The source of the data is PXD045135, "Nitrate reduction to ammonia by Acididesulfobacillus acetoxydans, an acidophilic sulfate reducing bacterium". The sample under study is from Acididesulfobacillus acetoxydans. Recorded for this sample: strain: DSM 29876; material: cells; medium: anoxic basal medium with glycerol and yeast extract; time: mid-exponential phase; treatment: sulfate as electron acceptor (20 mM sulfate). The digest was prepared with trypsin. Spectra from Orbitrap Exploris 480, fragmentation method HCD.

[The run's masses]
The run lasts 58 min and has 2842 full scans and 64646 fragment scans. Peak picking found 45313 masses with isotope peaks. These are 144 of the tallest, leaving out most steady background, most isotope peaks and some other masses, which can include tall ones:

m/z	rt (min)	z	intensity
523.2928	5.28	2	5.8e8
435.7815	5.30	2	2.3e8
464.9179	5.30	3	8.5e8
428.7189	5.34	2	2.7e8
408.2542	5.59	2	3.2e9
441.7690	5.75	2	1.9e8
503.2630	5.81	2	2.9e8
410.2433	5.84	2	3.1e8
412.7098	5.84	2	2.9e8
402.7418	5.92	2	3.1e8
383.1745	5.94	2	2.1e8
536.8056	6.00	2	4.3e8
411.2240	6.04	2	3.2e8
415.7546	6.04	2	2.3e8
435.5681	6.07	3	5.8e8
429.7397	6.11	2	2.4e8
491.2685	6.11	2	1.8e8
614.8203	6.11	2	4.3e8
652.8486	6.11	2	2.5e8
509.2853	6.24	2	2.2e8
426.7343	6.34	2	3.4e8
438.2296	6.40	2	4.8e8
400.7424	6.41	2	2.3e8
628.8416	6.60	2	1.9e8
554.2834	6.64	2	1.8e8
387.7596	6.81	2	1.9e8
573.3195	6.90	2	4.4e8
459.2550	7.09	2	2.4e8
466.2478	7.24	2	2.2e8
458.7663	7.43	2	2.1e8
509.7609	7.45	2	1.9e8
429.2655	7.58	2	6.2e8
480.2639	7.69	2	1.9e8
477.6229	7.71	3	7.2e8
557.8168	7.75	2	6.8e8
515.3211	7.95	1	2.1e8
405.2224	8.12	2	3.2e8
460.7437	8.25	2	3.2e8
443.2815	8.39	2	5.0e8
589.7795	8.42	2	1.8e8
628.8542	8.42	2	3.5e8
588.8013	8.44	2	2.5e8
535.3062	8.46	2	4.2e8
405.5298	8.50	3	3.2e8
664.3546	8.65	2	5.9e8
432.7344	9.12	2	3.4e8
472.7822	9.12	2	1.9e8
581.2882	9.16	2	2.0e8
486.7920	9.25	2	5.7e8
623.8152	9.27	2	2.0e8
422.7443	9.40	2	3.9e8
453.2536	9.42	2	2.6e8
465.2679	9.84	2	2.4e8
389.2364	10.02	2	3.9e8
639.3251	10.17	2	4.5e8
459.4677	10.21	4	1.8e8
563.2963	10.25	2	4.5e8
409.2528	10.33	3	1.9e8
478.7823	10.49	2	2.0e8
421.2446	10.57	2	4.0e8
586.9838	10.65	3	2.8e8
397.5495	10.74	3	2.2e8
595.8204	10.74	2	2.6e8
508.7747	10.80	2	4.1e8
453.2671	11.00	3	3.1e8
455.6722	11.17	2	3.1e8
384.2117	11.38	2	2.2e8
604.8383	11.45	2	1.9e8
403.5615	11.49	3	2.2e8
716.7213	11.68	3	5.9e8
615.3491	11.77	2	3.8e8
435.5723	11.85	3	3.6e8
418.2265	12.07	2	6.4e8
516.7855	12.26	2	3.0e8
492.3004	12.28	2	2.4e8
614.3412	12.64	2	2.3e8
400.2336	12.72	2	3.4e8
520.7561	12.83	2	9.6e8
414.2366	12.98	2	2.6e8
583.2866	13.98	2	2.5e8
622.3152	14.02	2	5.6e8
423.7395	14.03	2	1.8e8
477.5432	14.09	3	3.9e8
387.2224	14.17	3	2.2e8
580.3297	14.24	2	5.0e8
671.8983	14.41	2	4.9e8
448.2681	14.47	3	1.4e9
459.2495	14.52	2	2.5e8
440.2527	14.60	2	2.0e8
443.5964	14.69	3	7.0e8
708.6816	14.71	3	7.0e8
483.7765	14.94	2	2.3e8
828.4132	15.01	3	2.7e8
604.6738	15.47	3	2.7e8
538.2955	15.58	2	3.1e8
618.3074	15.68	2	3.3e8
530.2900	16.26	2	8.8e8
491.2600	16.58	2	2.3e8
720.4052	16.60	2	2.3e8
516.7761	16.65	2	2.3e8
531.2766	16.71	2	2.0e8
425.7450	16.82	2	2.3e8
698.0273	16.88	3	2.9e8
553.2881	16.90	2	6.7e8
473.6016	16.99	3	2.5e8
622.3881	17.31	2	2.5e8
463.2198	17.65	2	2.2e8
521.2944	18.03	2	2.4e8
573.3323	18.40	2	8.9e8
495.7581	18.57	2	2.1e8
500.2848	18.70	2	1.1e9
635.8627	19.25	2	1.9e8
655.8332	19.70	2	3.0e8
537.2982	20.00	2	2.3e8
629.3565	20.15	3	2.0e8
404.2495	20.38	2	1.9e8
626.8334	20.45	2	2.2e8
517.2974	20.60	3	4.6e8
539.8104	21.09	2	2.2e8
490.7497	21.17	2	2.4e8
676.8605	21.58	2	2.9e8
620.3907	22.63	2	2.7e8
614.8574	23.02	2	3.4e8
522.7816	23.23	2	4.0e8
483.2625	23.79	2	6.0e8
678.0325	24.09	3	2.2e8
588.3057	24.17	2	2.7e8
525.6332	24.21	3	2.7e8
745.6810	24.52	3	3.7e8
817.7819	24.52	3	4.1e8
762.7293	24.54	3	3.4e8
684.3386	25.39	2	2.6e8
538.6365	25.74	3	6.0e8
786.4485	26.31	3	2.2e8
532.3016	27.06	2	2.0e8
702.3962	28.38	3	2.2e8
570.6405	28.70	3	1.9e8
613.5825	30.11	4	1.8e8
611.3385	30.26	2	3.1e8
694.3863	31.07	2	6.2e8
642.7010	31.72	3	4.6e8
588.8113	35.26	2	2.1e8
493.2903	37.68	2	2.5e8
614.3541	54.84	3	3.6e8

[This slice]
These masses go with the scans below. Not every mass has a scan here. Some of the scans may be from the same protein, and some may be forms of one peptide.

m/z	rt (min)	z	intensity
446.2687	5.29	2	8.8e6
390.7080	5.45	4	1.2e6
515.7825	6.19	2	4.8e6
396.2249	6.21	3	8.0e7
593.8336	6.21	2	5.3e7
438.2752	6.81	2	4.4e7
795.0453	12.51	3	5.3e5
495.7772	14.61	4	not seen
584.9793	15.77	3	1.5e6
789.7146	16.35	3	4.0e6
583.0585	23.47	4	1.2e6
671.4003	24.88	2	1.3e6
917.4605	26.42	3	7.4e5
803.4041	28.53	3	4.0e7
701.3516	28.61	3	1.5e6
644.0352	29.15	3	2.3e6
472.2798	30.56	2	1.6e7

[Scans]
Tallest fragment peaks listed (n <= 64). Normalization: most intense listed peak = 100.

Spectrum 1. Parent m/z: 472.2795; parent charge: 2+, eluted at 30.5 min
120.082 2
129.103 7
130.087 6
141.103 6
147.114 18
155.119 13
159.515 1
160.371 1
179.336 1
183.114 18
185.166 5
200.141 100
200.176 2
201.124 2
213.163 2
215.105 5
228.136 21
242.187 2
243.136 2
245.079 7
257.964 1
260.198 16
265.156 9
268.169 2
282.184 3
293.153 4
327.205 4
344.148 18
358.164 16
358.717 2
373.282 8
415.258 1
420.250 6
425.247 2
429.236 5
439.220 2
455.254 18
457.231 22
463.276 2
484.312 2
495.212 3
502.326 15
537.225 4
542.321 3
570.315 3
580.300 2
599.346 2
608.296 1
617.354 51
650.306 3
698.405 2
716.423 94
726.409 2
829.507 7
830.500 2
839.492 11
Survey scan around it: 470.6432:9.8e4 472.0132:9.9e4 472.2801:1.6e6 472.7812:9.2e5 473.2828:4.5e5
Best match: NLVDELIK
Conf.: 0.99
Other candidates: -
Peak labels: {"y1-18": 129.103, "y1-17": 130.087, "y1": 147.114, "internal LV-28": 185.166, "a2": 200.141, "internal LV": 213.163, "internal VD": 215.105, "b2": 228.136, "y2-18": 242.187, "internal EL": 243.136, "internal DE": 245.079, "y2": 260.198, "b3": 327.205, "internal VDE": 344.148, "internal DEL": 358.164, "y6^2+": 358.717, "y3": 373.282, "y7^2+": 415.258, "internal LVDE": 457.231, "p-18^2+": 463.276, "y4-18": 484.312, "y4": 502.326, "y5-18": 599.346, "y5": 617.354, "y6": 716.423, "y7": 829.507}

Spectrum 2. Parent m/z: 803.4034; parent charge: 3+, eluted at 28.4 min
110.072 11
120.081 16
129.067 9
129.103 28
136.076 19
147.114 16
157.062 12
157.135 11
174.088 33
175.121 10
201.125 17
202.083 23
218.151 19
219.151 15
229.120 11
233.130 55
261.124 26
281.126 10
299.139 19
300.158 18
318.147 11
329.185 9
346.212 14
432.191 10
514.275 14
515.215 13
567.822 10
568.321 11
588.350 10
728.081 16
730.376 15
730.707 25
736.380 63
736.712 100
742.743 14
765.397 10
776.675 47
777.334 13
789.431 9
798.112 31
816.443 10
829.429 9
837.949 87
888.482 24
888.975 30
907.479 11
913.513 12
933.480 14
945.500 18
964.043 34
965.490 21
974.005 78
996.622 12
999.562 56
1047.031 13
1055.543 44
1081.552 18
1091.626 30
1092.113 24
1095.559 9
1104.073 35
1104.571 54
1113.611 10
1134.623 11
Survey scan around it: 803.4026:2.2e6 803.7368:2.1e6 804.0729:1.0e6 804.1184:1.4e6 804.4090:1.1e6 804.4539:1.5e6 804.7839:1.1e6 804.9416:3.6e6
Best match: NSPYGNTPTLNDFGRDLTVQAK
Conf.: 0.99
Other candidates: -
Peak labels: {"Imm-F": 120.081, "y1-18": 129.103, "Imm-Y": 136.076, "y1": 147.114, "a2": 174.088, "y2-17": 201.125, "b2": 202.083, "y2": 218.151, "b3-18": 281.126, "b3": 299.139, "internal TPT": 300.158, "internal PYG": 318.147, "y3-17": 329.185, "y3": 346.212, "internal PYGN": 432.191, "y10^2+": 567.822, "y10^2+ isotope": 568.321, "y13-17^2+": 730.376, "y20^3+": 736.380, "y20^3+ isotope": 736.712, "y21^3+": 765.397, "y14^2+": 789.431, "y15-17^2+": 829.429, "y15^2+": 837.949, "y16^2+": 888.482, "y8-17": 913.513, "y17^2+": 945.500, "y18-17^2+": 965.490, "y18^2+": 974.005, "y19-17^2+": 1047.031, "y19^2+": 1055.543, "y20-17^2+": 1095.559, "y20^2+": 1104.073, "y20^2+ isotope": 1104.571, "y10": 1134.623}

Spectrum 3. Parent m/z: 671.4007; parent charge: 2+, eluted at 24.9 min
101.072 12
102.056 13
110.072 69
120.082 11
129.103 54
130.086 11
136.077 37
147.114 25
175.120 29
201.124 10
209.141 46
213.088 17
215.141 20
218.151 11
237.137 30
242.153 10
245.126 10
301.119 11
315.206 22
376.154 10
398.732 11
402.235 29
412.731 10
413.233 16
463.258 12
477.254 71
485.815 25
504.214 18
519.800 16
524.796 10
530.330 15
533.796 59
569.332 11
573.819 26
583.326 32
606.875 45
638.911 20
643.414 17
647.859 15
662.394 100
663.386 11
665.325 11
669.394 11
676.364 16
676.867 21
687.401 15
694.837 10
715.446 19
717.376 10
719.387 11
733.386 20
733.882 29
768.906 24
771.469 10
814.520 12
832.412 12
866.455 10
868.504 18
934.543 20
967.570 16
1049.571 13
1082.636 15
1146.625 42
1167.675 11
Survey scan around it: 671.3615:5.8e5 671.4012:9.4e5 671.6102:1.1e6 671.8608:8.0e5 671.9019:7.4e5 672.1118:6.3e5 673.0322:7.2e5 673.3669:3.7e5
Best match: EIERVIQVLSR
Conf.: 0.95
Other candidates: -
Peak labels: {"Imm-Q": 101.072, "a1": 102.056, "y1": 175.120, "a2": 215.141, "y2-17": 245.126, "y8^2+": 485.815, "y10^2+": 606.875, "p-18^2+": 662.394, "y6": 715.446, "y7": 814.520, "b7": 868.504, "b8": 967.570, "y9-17": 1082.636, "b10": 1167.675}
Likely interfering peptide: HVLHTVHELVEGNAPDYQIKSPAK, 4+, precursor 671.36. Ions: y1 147.114, y2 218.151, b2 237.137, y3 315.206, y4 402.235, y5 530.330, y6 643.414, b6 687.401, y8 934.543, y9 1049.571, y10 1146.625

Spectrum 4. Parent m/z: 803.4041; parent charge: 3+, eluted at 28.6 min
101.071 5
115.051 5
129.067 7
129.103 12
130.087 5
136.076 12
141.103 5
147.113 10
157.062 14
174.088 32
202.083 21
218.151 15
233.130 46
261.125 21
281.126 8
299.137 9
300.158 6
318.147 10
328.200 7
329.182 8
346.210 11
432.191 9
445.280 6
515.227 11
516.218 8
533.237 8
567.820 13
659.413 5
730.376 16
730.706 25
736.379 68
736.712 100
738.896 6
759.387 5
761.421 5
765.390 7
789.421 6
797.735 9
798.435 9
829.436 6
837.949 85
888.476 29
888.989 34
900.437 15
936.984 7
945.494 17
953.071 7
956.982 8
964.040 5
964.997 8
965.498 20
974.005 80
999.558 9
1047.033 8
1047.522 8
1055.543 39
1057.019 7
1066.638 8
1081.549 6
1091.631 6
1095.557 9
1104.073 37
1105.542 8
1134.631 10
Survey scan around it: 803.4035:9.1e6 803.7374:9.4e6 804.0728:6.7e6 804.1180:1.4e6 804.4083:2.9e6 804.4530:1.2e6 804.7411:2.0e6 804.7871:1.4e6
The same precursor as scan 2 and at about the same time. Recurring here: that scan's y15^2+, y16^2+, y17^2+, y18^2+, y19^2+, y20^2+, y20^3+ and y21^3+.
Best match: NSPYGNTPTLNDFGRDLTVQAK
Conf.: 0.99
Other candidates: -
Peak labels: {"Imm-Q": 101.071, "y1-18": 129.103, "y1-17": 130.087, "Imm-Y": 136.076, "y1": 147.113, "a2": 174.088, "b2": 202.083, "y2": 218.151, "internal PY-28": 233.130, "internal PY": 261.125, "b3-18": 281.126, "b3": 299.137, "internal TPT": 300.158, "internal PYG": 318.147, "y3-18": 328.200, "y3-17": 329.182, "y3": 346.210, "internal PYGN": 432.191, "y4": 445.280, "internal PYGNT": 533.237, "y10^2+": 567.820, "y6": 659.413, "y20^3+": 736.379, "y20^3+ isotope": 736.712, "y13^2+": 738.896, "y21^3+": 765.390, "y14^2+": 789.421, "p-17^3+": 797.735, "y15-17^2+": 829.436, "y15^2+": 837.949, "y16^2+": 888.476, "y17-17^2+": 936.984, "y17^2+": 945.494, "y18-18^2+": 964.997, "y18-17^2+": 965.498, "y18^2+": 974.005, "y19-17^2+": 1047.033, "y19^2+": 1055.543, "y20-17^2+": 1095.557, "y20^2+": 1104.073, "y10": 1134.631}

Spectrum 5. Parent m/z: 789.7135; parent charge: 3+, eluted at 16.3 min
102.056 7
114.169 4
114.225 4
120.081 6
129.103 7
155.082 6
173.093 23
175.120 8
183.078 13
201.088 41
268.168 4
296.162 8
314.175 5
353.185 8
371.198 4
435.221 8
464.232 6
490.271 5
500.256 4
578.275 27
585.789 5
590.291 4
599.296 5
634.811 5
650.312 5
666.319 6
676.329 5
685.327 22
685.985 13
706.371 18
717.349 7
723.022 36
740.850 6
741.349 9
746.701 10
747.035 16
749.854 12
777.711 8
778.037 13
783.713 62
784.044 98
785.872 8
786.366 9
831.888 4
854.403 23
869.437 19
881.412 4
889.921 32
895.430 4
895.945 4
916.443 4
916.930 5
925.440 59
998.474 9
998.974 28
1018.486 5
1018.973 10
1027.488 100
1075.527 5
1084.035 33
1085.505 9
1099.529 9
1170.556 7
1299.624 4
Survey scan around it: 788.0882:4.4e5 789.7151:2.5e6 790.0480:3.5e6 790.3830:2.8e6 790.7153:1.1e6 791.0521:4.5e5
Best match: EALGFAAHRDEATEYKNMSAR
Conf.: 0.99
Other candidates: -
Peak labels: {"a1": 102.056, "Imm-F": 120.081, "a2": 173.093, "y1": 175.120, "b2-18": 183.078, "b2": 201.088, "b3-18": 296.162, "b3": 314.175, "b4-18": 353.185, "b4": 371.198, "y7^2+": 435.221, "y4": 464.232, "b5-18": 500.256, "y5": 578.275, "y10^2+": 585.789, "b11-18^2+": 590.291, "b11^2+": 599.296, "b12^2+": 634.811, "y11^2+": 650.312, "b13-18^2+": 676.329, "b13^2+": 685.327, "y6": 706.371, "y19^3+": 723.022, "b14-18^2+": 740.850, "b14-17^2+": 741.349, "y20^3+": 746.701, "y20^3+ isotope": 747.035, "b14^2+": 749.854, "p-18^3+": 783.713, "p-17^3+": 784.044, "y13^2+": 785.872, "y14^2+": 854.403, "y7": 869.437, "y15-17^2+": 881.412, "y15^2+": 889.921, "b16^2+": 895.430, "y16-18^2+": 916.443, "y16-17^2+": 916.930, "y16^2+": 925.440, "y8": 998.474, "y17^2+": 998.974, "y18-18^2+": 1018.486, "y18-17^2+": 1018.973, "y18^2+": 1027.488, "y19-17^2+": 1075.527, "y19^2+": 1084.035, "y9": 1099.529, "y10": 1170.556, "y11": 1299.624}

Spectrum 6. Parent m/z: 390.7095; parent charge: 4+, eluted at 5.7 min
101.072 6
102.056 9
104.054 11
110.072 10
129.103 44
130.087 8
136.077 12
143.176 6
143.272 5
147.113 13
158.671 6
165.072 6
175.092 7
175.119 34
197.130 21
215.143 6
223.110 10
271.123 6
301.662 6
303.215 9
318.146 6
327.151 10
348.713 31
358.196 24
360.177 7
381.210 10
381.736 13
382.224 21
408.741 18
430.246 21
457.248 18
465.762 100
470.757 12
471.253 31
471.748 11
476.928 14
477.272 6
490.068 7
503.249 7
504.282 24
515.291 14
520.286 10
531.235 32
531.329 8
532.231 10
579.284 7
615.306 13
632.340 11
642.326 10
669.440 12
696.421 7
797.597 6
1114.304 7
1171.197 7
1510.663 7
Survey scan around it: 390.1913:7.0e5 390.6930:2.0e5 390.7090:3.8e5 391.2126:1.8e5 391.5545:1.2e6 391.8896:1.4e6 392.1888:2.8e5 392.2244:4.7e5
Best match: MRENVNERVKER
Conf.: 0.95
Other candidates: -
Peak labels: {"Imm-E": 102.056, "Imm-M": 104.054, "y1": 175.119, "b2-17": 271.123, "y6^2+": 408.741, "y7-17^2+": 457.248, "y7^2+": 465.762, "y11^3+": 476.928, "y8^2+": 515.291, "b4": 531.235, "y4": 531.329}

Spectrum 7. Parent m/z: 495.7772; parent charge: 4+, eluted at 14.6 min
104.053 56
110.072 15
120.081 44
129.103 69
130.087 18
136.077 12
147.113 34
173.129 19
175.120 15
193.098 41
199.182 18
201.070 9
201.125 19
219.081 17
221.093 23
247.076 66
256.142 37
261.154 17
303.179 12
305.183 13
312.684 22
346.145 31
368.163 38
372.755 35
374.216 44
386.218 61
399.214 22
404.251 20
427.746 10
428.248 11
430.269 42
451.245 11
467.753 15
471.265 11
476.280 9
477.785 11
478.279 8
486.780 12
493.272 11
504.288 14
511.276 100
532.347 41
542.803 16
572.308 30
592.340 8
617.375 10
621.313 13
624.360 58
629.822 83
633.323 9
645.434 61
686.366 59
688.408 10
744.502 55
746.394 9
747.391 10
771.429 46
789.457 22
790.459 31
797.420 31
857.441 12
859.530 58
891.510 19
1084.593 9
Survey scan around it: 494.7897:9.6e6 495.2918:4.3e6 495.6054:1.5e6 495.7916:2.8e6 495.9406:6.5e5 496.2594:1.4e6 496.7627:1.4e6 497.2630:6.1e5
Best match: VKERLSELEVPSHETVK
Conf.: 0.90
Other candidates: -
Peak labels: {"Imm-H": 110.072, "y1-18": 129.103, "y1-17": 130.087, "y1": 147.113, "y7^2+": 399.214, "y4": 476.280, "b8^2+": 478.279, "b9^2+": 542.803, "b10^2+": 592.340, "y7": 797.420, "b9": 1084.593}
Likely interfering peptide: MDVLKVSAK, 2+, precursor 495.79. Ions: b2 247.076, y3 305.183, b3 346.145, y4 404.251, y5 532.347, y6 645.434, y7 744.502, y8 859.530

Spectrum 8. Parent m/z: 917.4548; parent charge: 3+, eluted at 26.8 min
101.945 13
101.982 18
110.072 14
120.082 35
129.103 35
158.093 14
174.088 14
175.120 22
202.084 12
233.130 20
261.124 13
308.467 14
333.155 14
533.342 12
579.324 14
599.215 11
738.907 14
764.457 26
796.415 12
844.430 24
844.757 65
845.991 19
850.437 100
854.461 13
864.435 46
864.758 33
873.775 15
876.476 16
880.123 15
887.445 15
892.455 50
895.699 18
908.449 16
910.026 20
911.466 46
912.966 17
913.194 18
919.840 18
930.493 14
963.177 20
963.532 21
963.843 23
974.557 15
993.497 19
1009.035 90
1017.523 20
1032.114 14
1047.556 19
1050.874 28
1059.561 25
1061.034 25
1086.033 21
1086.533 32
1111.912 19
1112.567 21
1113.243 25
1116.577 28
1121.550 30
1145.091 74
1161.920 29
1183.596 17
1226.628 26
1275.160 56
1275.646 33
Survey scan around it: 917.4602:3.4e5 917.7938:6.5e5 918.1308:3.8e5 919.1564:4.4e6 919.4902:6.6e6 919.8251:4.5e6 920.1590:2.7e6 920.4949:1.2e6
Compared with scan 4, this peptide measures about 342.15 Da heavier. Recurring here: scan 4's b2. Moved by the same mass, divided by the ion's charge: scan 4's y10^2+ to 738.907 (y13^2+ here), y15^2+ to 1009.035 (y18^2+ here), y16^2+ to 1059.561 (y19^2+ here), y17^2+ to 1116.577 (y20^2+ here), y18^2+ to 1145.091 (y21^2+ here).
Best match: NSPYGNTPTLNDFGRDLTVQAKEGR
Conf.: 0.90
Other candidates: -
Peak labels: {"Imm-F": 120.082, "y1-17": 158.093, "a2": 174.088, "y1": 175.120, "b2": 202.084, "y13^2+": 738.907, "y14^2+": 796.415, "y15-18^2+": 844.430, "y23^3+": 850.437, "p-18^3+": 911.466, "y18^2+": 1009.035, "y19^2+": 1059.561, "y20^2+": 1116.577, "y21^2+": 1145.091, "y22^2+": 1226.628, "y23^2+": 1275.160}

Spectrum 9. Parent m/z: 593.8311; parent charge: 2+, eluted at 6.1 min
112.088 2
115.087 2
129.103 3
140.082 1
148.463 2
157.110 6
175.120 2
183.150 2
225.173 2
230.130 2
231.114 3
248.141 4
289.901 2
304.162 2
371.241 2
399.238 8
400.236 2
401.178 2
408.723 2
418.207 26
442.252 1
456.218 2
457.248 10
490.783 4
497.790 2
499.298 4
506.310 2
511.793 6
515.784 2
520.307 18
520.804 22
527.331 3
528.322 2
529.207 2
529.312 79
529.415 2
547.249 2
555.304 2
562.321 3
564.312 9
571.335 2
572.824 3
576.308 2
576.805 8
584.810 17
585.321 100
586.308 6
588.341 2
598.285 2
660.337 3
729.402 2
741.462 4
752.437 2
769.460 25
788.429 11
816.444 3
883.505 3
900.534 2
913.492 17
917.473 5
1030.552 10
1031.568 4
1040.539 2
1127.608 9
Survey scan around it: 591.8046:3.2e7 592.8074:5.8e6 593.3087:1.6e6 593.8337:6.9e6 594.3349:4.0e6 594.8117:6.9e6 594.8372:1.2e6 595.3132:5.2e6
Best match: RLEKLENRE
Conf.: 0.99
Other candidates: -
Peak labels: {"Imm-R-17": 112.088, "y2": 304.162, "a3": 371.241, "b3": 399.238, "y3-17": 401.178, "y3": 418.207, "b7^2+": 442.252, "b8-17^2+": 511.793, "y8^2+": 515.784, "b8^2+": 520.307, "b8^2+ isotope": 520.804, "b4": 527.331, "y4": 547.249, "p-17^2+": 585.321, "y5": 660.337, "a6": 741.462, "b6-17": 752.437, "b6": 769.460, "y6": 788.429, "b7": 883.505, "y7": 917.473, "y8": 1030.552}

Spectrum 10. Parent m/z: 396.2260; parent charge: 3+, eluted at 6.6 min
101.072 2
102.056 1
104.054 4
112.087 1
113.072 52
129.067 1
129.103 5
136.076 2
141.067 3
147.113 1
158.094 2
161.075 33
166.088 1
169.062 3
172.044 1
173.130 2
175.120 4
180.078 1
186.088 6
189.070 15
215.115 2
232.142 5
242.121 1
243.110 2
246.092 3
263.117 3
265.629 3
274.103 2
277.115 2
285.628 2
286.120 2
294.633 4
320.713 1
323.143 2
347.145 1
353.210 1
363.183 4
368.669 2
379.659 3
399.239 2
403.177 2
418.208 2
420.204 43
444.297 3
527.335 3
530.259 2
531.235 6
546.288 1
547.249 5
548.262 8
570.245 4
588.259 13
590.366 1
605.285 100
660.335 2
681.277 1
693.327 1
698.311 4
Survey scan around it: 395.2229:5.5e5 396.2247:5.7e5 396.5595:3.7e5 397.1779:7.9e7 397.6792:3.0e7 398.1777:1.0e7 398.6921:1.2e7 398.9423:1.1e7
The same neutral mass as scan 9, at another charge. The peaks in common include scan 9's b3, b4, y3, y4 and y5.
Best match: RLEKLENRE
Conf.: 0.90
Other candidates: -
Peak labels: {"Imm-E": 102.056, "Imm-R-17": 112.087, "b5^2+": 320.713, "b3": 399.239, "y3": 418.208, "b4": 527.335, "y4": 547.249, "y5": 660.335}

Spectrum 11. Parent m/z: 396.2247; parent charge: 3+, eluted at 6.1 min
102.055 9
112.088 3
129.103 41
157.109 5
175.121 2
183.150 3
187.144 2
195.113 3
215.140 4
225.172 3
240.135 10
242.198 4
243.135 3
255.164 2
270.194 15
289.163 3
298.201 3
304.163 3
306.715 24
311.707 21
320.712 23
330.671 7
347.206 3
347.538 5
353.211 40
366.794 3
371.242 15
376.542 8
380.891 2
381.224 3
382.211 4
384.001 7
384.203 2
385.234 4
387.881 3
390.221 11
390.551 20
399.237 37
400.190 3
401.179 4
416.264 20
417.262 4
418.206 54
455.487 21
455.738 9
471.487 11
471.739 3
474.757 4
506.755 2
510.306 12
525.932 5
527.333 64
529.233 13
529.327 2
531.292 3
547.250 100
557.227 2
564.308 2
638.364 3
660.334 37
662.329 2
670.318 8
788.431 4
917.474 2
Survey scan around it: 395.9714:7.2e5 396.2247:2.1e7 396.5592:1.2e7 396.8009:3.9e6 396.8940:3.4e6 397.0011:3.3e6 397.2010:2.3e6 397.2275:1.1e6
Same precursor as scan 10. Shared peaks include scan 10's b3, b4, b5^2+, y3, y4 and y5.
Best match: RLEKLENRE
Conf.: 0.99
Other candidates: -
Peak labels: {"Imm-E": 102.055, "Imm-R-17": 112.088, "internal LE-28": 215.140, "a2": 242.198, "internal LE": 243.135, "b4-18^2+": 255.164, "b2": 270.194, "y2": 304.163, "b5-18^2+": 311.707, "b5^2+": 320.712, "y5^2+": 330.671, "a3": 371.242, "b3-18": 381.224, "b3-17": 382.211, "b6^2+": 385.234, "p-18^3+": 390.221, "p-17^3+": 390.551, "b3": 399.237, "y3-17": 401.179, "y3": 418.206, "b4-17": 510.306, "b4": 527.333, "y4-18": 529.233, "y4": 547.250, "y5": 660.334, "y6": 788.431, "y7": 917.474}

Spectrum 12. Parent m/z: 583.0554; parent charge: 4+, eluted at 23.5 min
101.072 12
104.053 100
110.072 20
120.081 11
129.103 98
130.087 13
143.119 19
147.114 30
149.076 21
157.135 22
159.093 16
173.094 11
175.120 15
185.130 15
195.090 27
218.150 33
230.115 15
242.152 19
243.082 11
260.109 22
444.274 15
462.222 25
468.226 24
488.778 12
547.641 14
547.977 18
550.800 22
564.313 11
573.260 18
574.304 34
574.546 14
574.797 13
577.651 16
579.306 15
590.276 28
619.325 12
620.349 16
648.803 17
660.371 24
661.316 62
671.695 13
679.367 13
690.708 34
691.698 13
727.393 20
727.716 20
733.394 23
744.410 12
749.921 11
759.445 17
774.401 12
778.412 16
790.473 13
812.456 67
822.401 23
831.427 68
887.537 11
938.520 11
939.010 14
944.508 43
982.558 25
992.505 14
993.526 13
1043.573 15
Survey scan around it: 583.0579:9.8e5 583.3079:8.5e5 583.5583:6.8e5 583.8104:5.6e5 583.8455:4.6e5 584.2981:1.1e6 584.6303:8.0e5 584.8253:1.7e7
Best match: MQGHFTEKAQKVLGLAQDEAK
Conf.: 0.99
Other candidates: -
Peak labels: {"Imm-Q": 101.072, "Imm-M": 104.053, "Imm-H": 110.072, "Imm-F": 120.081, "y1-18": 129.103, "y1-17": 130.087, "y1": 147.114, "internal LA-28": 157.135, "internal LA": 185.130, "internal GH": 195.090, "y2": 218.150, "internal GLA": 242.152, "b2-17": 243.082, "b2": 260.109, "y4": 462.222, "y5-17": 573.260, "y5": 590.276, "y6": 661.316, "y18^3+": 671.695, "y19^3+": 690.708, "y20^3+": 733.394, "y14^2+": 749.921, "y7": 774.401, "b14^2+": 778.412, "y8": 831.427, "y17^2+": 938.520, "y9": 944.508, "y10": 1043.573}

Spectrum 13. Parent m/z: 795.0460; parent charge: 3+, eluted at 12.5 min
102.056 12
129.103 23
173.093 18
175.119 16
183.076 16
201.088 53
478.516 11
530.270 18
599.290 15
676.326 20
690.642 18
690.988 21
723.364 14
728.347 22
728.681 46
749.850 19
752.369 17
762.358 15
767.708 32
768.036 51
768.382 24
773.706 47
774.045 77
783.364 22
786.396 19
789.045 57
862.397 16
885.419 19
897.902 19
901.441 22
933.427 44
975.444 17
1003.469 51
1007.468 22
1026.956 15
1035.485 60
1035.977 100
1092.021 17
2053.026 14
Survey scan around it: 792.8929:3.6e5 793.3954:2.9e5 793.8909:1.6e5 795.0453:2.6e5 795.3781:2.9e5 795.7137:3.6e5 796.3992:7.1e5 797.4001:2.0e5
Compared with scan 5, this peptide measures about 16.00 Da heavier. Shared peaks include that scan's b2, b11^2+, b14^2+ and y1. Moved by the same mass, divided by the ion's charge: scan 5's y7 to 885.419, y14^2+ to 862.397, y15^2+ to 897.902, y16^2+ to 933.427, y18^2+ to 1035.485.
Best match: EALGFAAHRDEATEYKNM(+15.99)SAR
Conf.: 0.90
Other candidates: -
Peak labels: {"a1": 102.056, "a2": 173.093, "y1": 175.119, "b2-18": 183.076, "b2": 201.088, "y5-64": 530.270, "b11^2+": 599.290, "b13-18^2+": 676.326, "y19^3+": 728.347, "y19^3+ isotope": 728.681, "b14^2+": 749.850, "p-64^3+": 773.706, "p-64^3+ isotope": 774.045, "p-18^3+": 789.045, "y14^2+": 862.397, "y7": 885.419, "y15^2+": 897.902, "y16^2+": 933.427, "y18-17^2+": 1026.956, "y18^2+": 1035.485, "y19^2+": 1092.021}

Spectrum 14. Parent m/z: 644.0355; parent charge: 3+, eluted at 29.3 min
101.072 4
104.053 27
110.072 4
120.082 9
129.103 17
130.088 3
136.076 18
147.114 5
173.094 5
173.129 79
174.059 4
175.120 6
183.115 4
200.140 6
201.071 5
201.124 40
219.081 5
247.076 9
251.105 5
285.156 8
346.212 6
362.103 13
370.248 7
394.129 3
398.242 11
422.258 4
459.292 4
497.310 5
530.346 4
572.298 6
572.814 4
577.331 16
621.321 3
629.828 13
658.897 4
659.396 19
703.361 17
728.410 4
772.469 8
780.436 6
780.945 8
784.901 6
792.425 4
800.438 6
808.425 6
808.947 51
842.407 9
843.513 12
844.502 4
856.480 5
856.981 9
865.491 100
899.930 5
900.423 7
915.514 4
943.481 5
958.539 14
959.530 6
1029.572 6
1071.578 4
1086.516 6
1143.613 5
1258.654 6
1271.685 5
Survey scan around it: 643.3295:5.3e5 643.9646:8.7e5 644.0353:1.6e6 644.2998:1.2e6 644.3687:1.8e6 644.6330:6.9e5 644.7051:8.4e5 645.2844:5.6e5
Best match: TVLGGADREMLKSLLAQK
Conf.: 0.98
Other candidates: -
Peak labels: {"Imm-Q": 101.072, "Imm-M": 104.053, "y1-18": 129.103, "y1-17": 130.088, "y1": 147.114, "a2": 173.129, "b2-18": 183.115, "b2": 201.124, "y3": 346.212, "y4": 459.292, "b11^2+": 572.298, "y16^3+": 577.331, "y11^2+": 658.897, "y14^2+": 780.436, "y14^2+ isotope": 780.945, "y15-17^2+": 800.438, "y15^2+": 808.947, "y16-18^2+": 856.480, "y16-17^2+": 856.981, "y16^2+": 865.491, "b12": 1271.685}
Likely interfering peptide: MDDYFDNADAIEKNLR, 3+, precursor 643.97. Ions: y1 175.120, b2 247.076, b3 362.103, y4 530.346, y6 772.469, y7 843.513, y8 958.539, y9 1029.572, y10 1143.613

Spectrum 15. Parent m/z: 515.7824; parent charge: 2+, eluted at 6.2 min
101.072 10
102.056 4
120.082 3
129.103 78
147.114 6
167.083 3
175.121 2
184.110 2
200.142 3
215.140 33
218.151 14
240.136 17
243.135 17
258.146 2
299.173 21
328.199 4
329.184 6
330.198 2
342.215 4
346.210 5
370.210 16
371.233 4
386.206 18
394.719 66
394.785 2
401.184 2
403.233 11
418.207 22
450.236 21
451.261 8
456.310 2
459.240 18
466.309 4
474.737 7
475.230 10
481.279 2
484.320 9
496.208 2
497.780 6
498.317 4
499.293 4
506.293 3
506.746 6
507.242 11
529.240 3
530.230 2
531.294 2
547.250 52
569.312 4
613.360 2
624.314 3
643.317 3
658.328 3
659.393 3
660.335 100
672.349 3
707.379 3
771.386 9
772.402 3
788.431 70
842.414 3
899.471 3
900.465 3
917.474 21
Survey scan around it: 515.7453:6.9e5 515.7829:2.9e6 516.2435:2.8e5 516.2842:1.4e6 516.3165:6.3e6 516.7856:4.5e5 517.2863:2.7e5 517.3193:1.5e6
Relative to scan 9, the neutral mass is about 156.10 Da lighter. Shared peaks include that scan's y3, y4, y5, y6 and y7. Moved by the same mass: scan 9's b3 to 243.135 (b2 here), b4 to 371.233 (b3 here), b6 to 613.360 (b5 here).
Best match: LEKLENRE
Conf.: 0.99
Other candidates: -
Peak labels: {"Imm-E": 102.056, "a2": 215.140, "internal EK-18": 240.136, "b2": 243.135, "internal EK": 258.146, "b3": 371.233, "y6-17^2+": 386.206, "y6^2+": 394.719, "y3-17": 401.184, "y3": 418.207, "y7-18^2+": 450.236, "y7^2+": 459.240, "b4-18": 466.309, "b4": 484.320, "y4-18": 529.240, "y4": 547.250, "b5": 613.360, "y5": 660.335, "y6": 788.431, "y7-18": 899.471, "y7": 917.474}

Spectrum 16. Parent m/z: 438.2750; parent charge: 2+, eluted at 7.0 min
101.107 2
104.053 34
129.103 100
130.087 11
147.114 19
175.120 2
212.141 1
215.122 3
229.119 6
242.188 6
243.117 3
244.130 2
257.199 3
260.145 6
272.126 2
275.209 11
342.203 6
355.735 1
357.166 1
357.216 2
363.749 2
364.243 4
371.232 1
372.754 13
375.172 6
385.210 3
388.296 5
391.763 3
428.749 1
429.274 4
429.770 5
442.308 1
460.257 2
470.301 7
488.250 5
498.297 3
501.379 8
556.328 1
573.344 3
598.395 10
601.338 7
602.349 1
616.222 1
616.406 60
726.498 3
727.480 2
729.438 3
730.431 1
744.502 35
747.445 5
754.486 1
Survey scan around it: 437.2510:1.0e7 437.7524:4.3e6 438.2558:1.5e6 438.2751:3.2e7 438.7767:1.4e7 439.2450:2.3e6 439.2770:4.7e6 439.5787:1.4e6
Best match: MKDLLKK
Conf.: 0.99
Other candidates: -
Peak labels: {"Imm-K": 101.107, "Imm-M": 104.053, "y1-18": 129.103, "y1-17": 130.087, "y1": 147.114, "internal DL": 229.119, "internal LK": 242.188, "b2-17": 243.117, "internal KD": 244.130, "y2-18": 257.199, "b2": 260.145, "y2": 275.209, "internal DLL": 342.203, "internal KDL": 357.216, "y6-18^2+": 363.749, "y6-17^2+": 364.243, "y6^2+": 372.754, "b3": 375.172, "y3": 388.296, "p-18^2+": 429.274, "internal KDLL": 470.301, "y4": 501.379, "a5": 573.344, "y5-18": 598.395, "b5": 601.338, "y5": 616.406, "y6-18": 726.498, "y6-17": 727.480, "b6": 729.438, "y6": 744.502}

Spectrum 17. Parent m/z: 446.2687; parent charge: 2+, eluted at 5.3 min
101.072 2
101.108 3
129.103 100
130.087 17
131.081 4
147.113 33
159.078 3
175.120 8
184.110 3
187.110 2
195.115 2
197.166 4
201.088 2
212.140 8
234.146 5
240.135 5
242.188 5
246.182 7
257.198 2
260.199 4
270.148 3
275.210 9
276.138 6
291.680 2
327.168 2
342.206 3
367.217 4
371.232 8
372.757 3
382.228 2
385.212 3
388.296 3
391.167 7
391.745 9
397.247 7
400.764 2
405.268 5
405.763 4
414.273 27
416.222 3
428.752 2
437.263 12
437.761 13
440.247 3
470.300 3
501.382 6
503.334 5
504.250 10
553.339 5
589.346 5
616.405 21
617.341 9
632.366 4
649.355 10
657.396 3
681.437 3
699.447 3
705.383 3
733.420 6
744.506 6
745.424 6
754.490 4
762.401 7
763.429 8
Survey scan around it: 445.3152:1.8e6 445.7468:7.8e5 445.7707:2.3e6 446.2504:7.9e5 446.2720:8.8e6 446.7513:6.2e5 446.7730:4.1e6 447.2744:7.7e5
Relative to scan 16, the neutral mass is about 15.99 Da heavier. The peaks in common include scan 16's y1, y2, y3, y4, y5, y6 and y6^2+. Shifted by that mass: that scan's b2 to 276.138, b3 to 391.167, b6 to 745.424.
Best match: M(+15.99)KDLLKK
Conf.: 0.90
Other candidates: -
Peak labels: {"Imm-K": 101.108, "y1-18": 129.103, "y1-17": 130.087, "y1": 147.113, "b2-64": 212.140, "y2-18": 257.198, "y2": 275.210, "b2": 276.138, "b3-64": 327.168, "internal DLL": 342.206, "y6^2+": 372.757, "y3": 388.296, "b3": 391.167, "p-64^2+": 414.273, "p-18^2+": 437.263, "p-17^2+": 437.761, "internal KDLL": 470.300, "y4": 501.382, "b4": 504.250, "b5-64": 553.339, "a5": 589.346, "y5": 616.405, "b5": 617.341, "b6-64": 681.437, "y6": 744.506, "b6": 745.424}

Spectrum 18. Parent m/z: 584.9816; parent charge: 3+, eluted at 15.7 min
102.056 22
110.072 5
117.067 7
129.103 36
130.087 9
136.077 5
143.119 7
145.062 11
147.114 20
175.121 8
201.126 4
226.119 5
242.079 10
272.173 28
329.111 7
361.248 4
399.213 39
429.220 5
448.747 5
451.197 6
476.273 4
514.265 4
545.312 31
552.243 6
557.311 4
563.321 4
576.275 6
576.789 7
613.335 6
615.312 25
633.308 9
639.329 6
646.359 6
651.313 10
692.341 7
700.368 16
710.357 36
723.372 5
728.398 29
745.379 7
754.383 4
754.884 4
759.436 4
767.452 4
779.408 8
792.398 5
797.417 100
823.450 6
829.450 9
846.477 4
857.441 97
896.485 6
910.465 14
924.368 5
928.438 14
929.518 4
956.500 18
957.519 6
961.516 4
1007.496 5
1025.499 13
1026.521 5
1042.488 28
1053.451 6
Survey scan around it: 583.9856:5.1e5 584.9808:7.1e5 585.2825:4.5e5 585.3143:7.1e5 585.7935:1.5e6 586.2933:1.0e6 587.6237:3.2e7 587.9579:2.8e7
Relative to scan 7, this peptide measures about 227.16 Da lighter. Recurring here: that scan's y1, y4, y7 and y7^2+. Shifted by that mass, divided by the ion's charge: that scan's b9 to 857.441 (b7 here), b9^2+ to 429.220 (b7^2+ here).
Best match: ERLSELEVPSHETVK
Conf.: 0.99
Other candidates: -
Peak labels: {"a1": 102.056, "Imm-H": 110.072, "y1-18": 129.103, "y1-17": 130.087, "y1": 147.114, "internal LS": 201.126, "y7^2+": 399.213, "b7^2+": 429.220, "y8^2+": 448.747, "internal PSHE": 451.197, "y4": 476.273, "internal PSHET": 552.243, "y5": 613.335, "b5": 615.312, "b11^2+": 639.329, "internal PSHETV": 651.313, "y6": 700.368, "b6": 728.398, "b13-18^2+": 745.379, "b13^2+": 754.383, "b13^2+ isotope": 754.884, "y7-18": 779.408, "y7": 797.417, "a7": 829.450, "b7": 857.441, "y8": 896.485, "b8": 956.500}

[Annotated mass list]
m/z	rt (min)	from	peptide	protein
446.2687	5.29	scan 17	M(+15.99)KDLLKK	Polyhydroxyalkanoate synthesis regulator (A0A8S0WEJ7)
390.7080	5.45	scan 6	MRENVNERVKER	Polyhydroxyalkanoate synthesis regulator (A0A8S0WEJ7)
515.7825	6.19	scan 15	LEKLENRE	Polyhydroxyalkanoate synthesis regulator (A0A8S0WEJ7)
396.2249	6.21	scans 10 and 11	RLEKLENRE	Polyhydroxyalkanoate synthesis regulator (A0A8S0WEJ7)
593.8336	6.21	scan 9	RLEKLENRE	Polyhydroxyalkanoate synthesis regulator (A0A8S0WEJ7)
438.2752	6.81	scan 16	MKDLLKK	Polyhydroxyalkanoate synthesis regulator (A0A8S0WEJ7)
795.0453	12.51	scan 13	EALGFAAHRDEATEYKNM(+15.99)SAR	ATP-dependent Clp protease ATP-binding subunit signature (A0A8S0VVS2)
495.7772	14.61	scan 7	VKERLSELEVPSHETVK	Polyhydroxyalkanoate synthesis regulator (A0A8S0WEJ7)
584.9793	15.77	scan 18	ERLSELEVPSHETVK	Polyhydroxyalkanoate synthesis regulator (A0A8S0WEJ7)
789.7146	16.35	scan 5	EALGFAAHRDEATEYKNMSAR	ATP-dependent Clp protease ATP-binding subunit signature (A0A8S0VVS2)
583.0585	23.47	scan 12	MQGHFTEKAQKVLGLAQDEAK	ATP-dependent Clp protease ATP-binding subunit signature (A0A8S0VVS2)
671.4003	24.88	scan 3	EIERVIQVLSR	ATP-dependent Clp protease ATP-binding subunit signature (A0A8S0VVS2)
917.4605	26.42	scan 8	NSPYGNTPTLNDFGRDLTVQAKEGR	ATP-dependent Clp protease ATP-binding subunit signature (A0A8S0VVS2)
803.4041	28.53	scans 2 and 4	NSPYGNTPTLNDFGRDLTVQAK	ATP-dependent Clp protease ATP-binding subunit signature (A0A8S0VVS2)
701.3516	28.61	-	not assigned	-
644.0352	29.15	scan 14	TVLGGADREMLKSLLAQK	uroporphyrinogen-III C-methyltransferase (A0A8S0X5L2)
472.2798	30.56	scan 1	NLVDELIK	Polyhydroxyalkanoate synthesis regulator (A0A8S0WEJ7)

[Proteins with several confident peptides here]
- Scans 1, 6, 7, 9, 10, 11, 15, 16, 17 and 18: 7 peptides of Polyhydroxyalkanoate synthesis regulator (DEACI_0844, A0A8S0WEJ7). These scans cover residues 1-7, 43-50, 63-87 and 99-107 of its 107 residues.
- Scans 2, 3, 4, 5, 8, 12 and 13: 5 peptides of ATP-dependent Clp protease ATP-binding subunit signature (DEACI_0692, A0A8S0VVS2). These scans cover residues 1-21, 163-187, 197-207 and 677-697 of its 815 residues.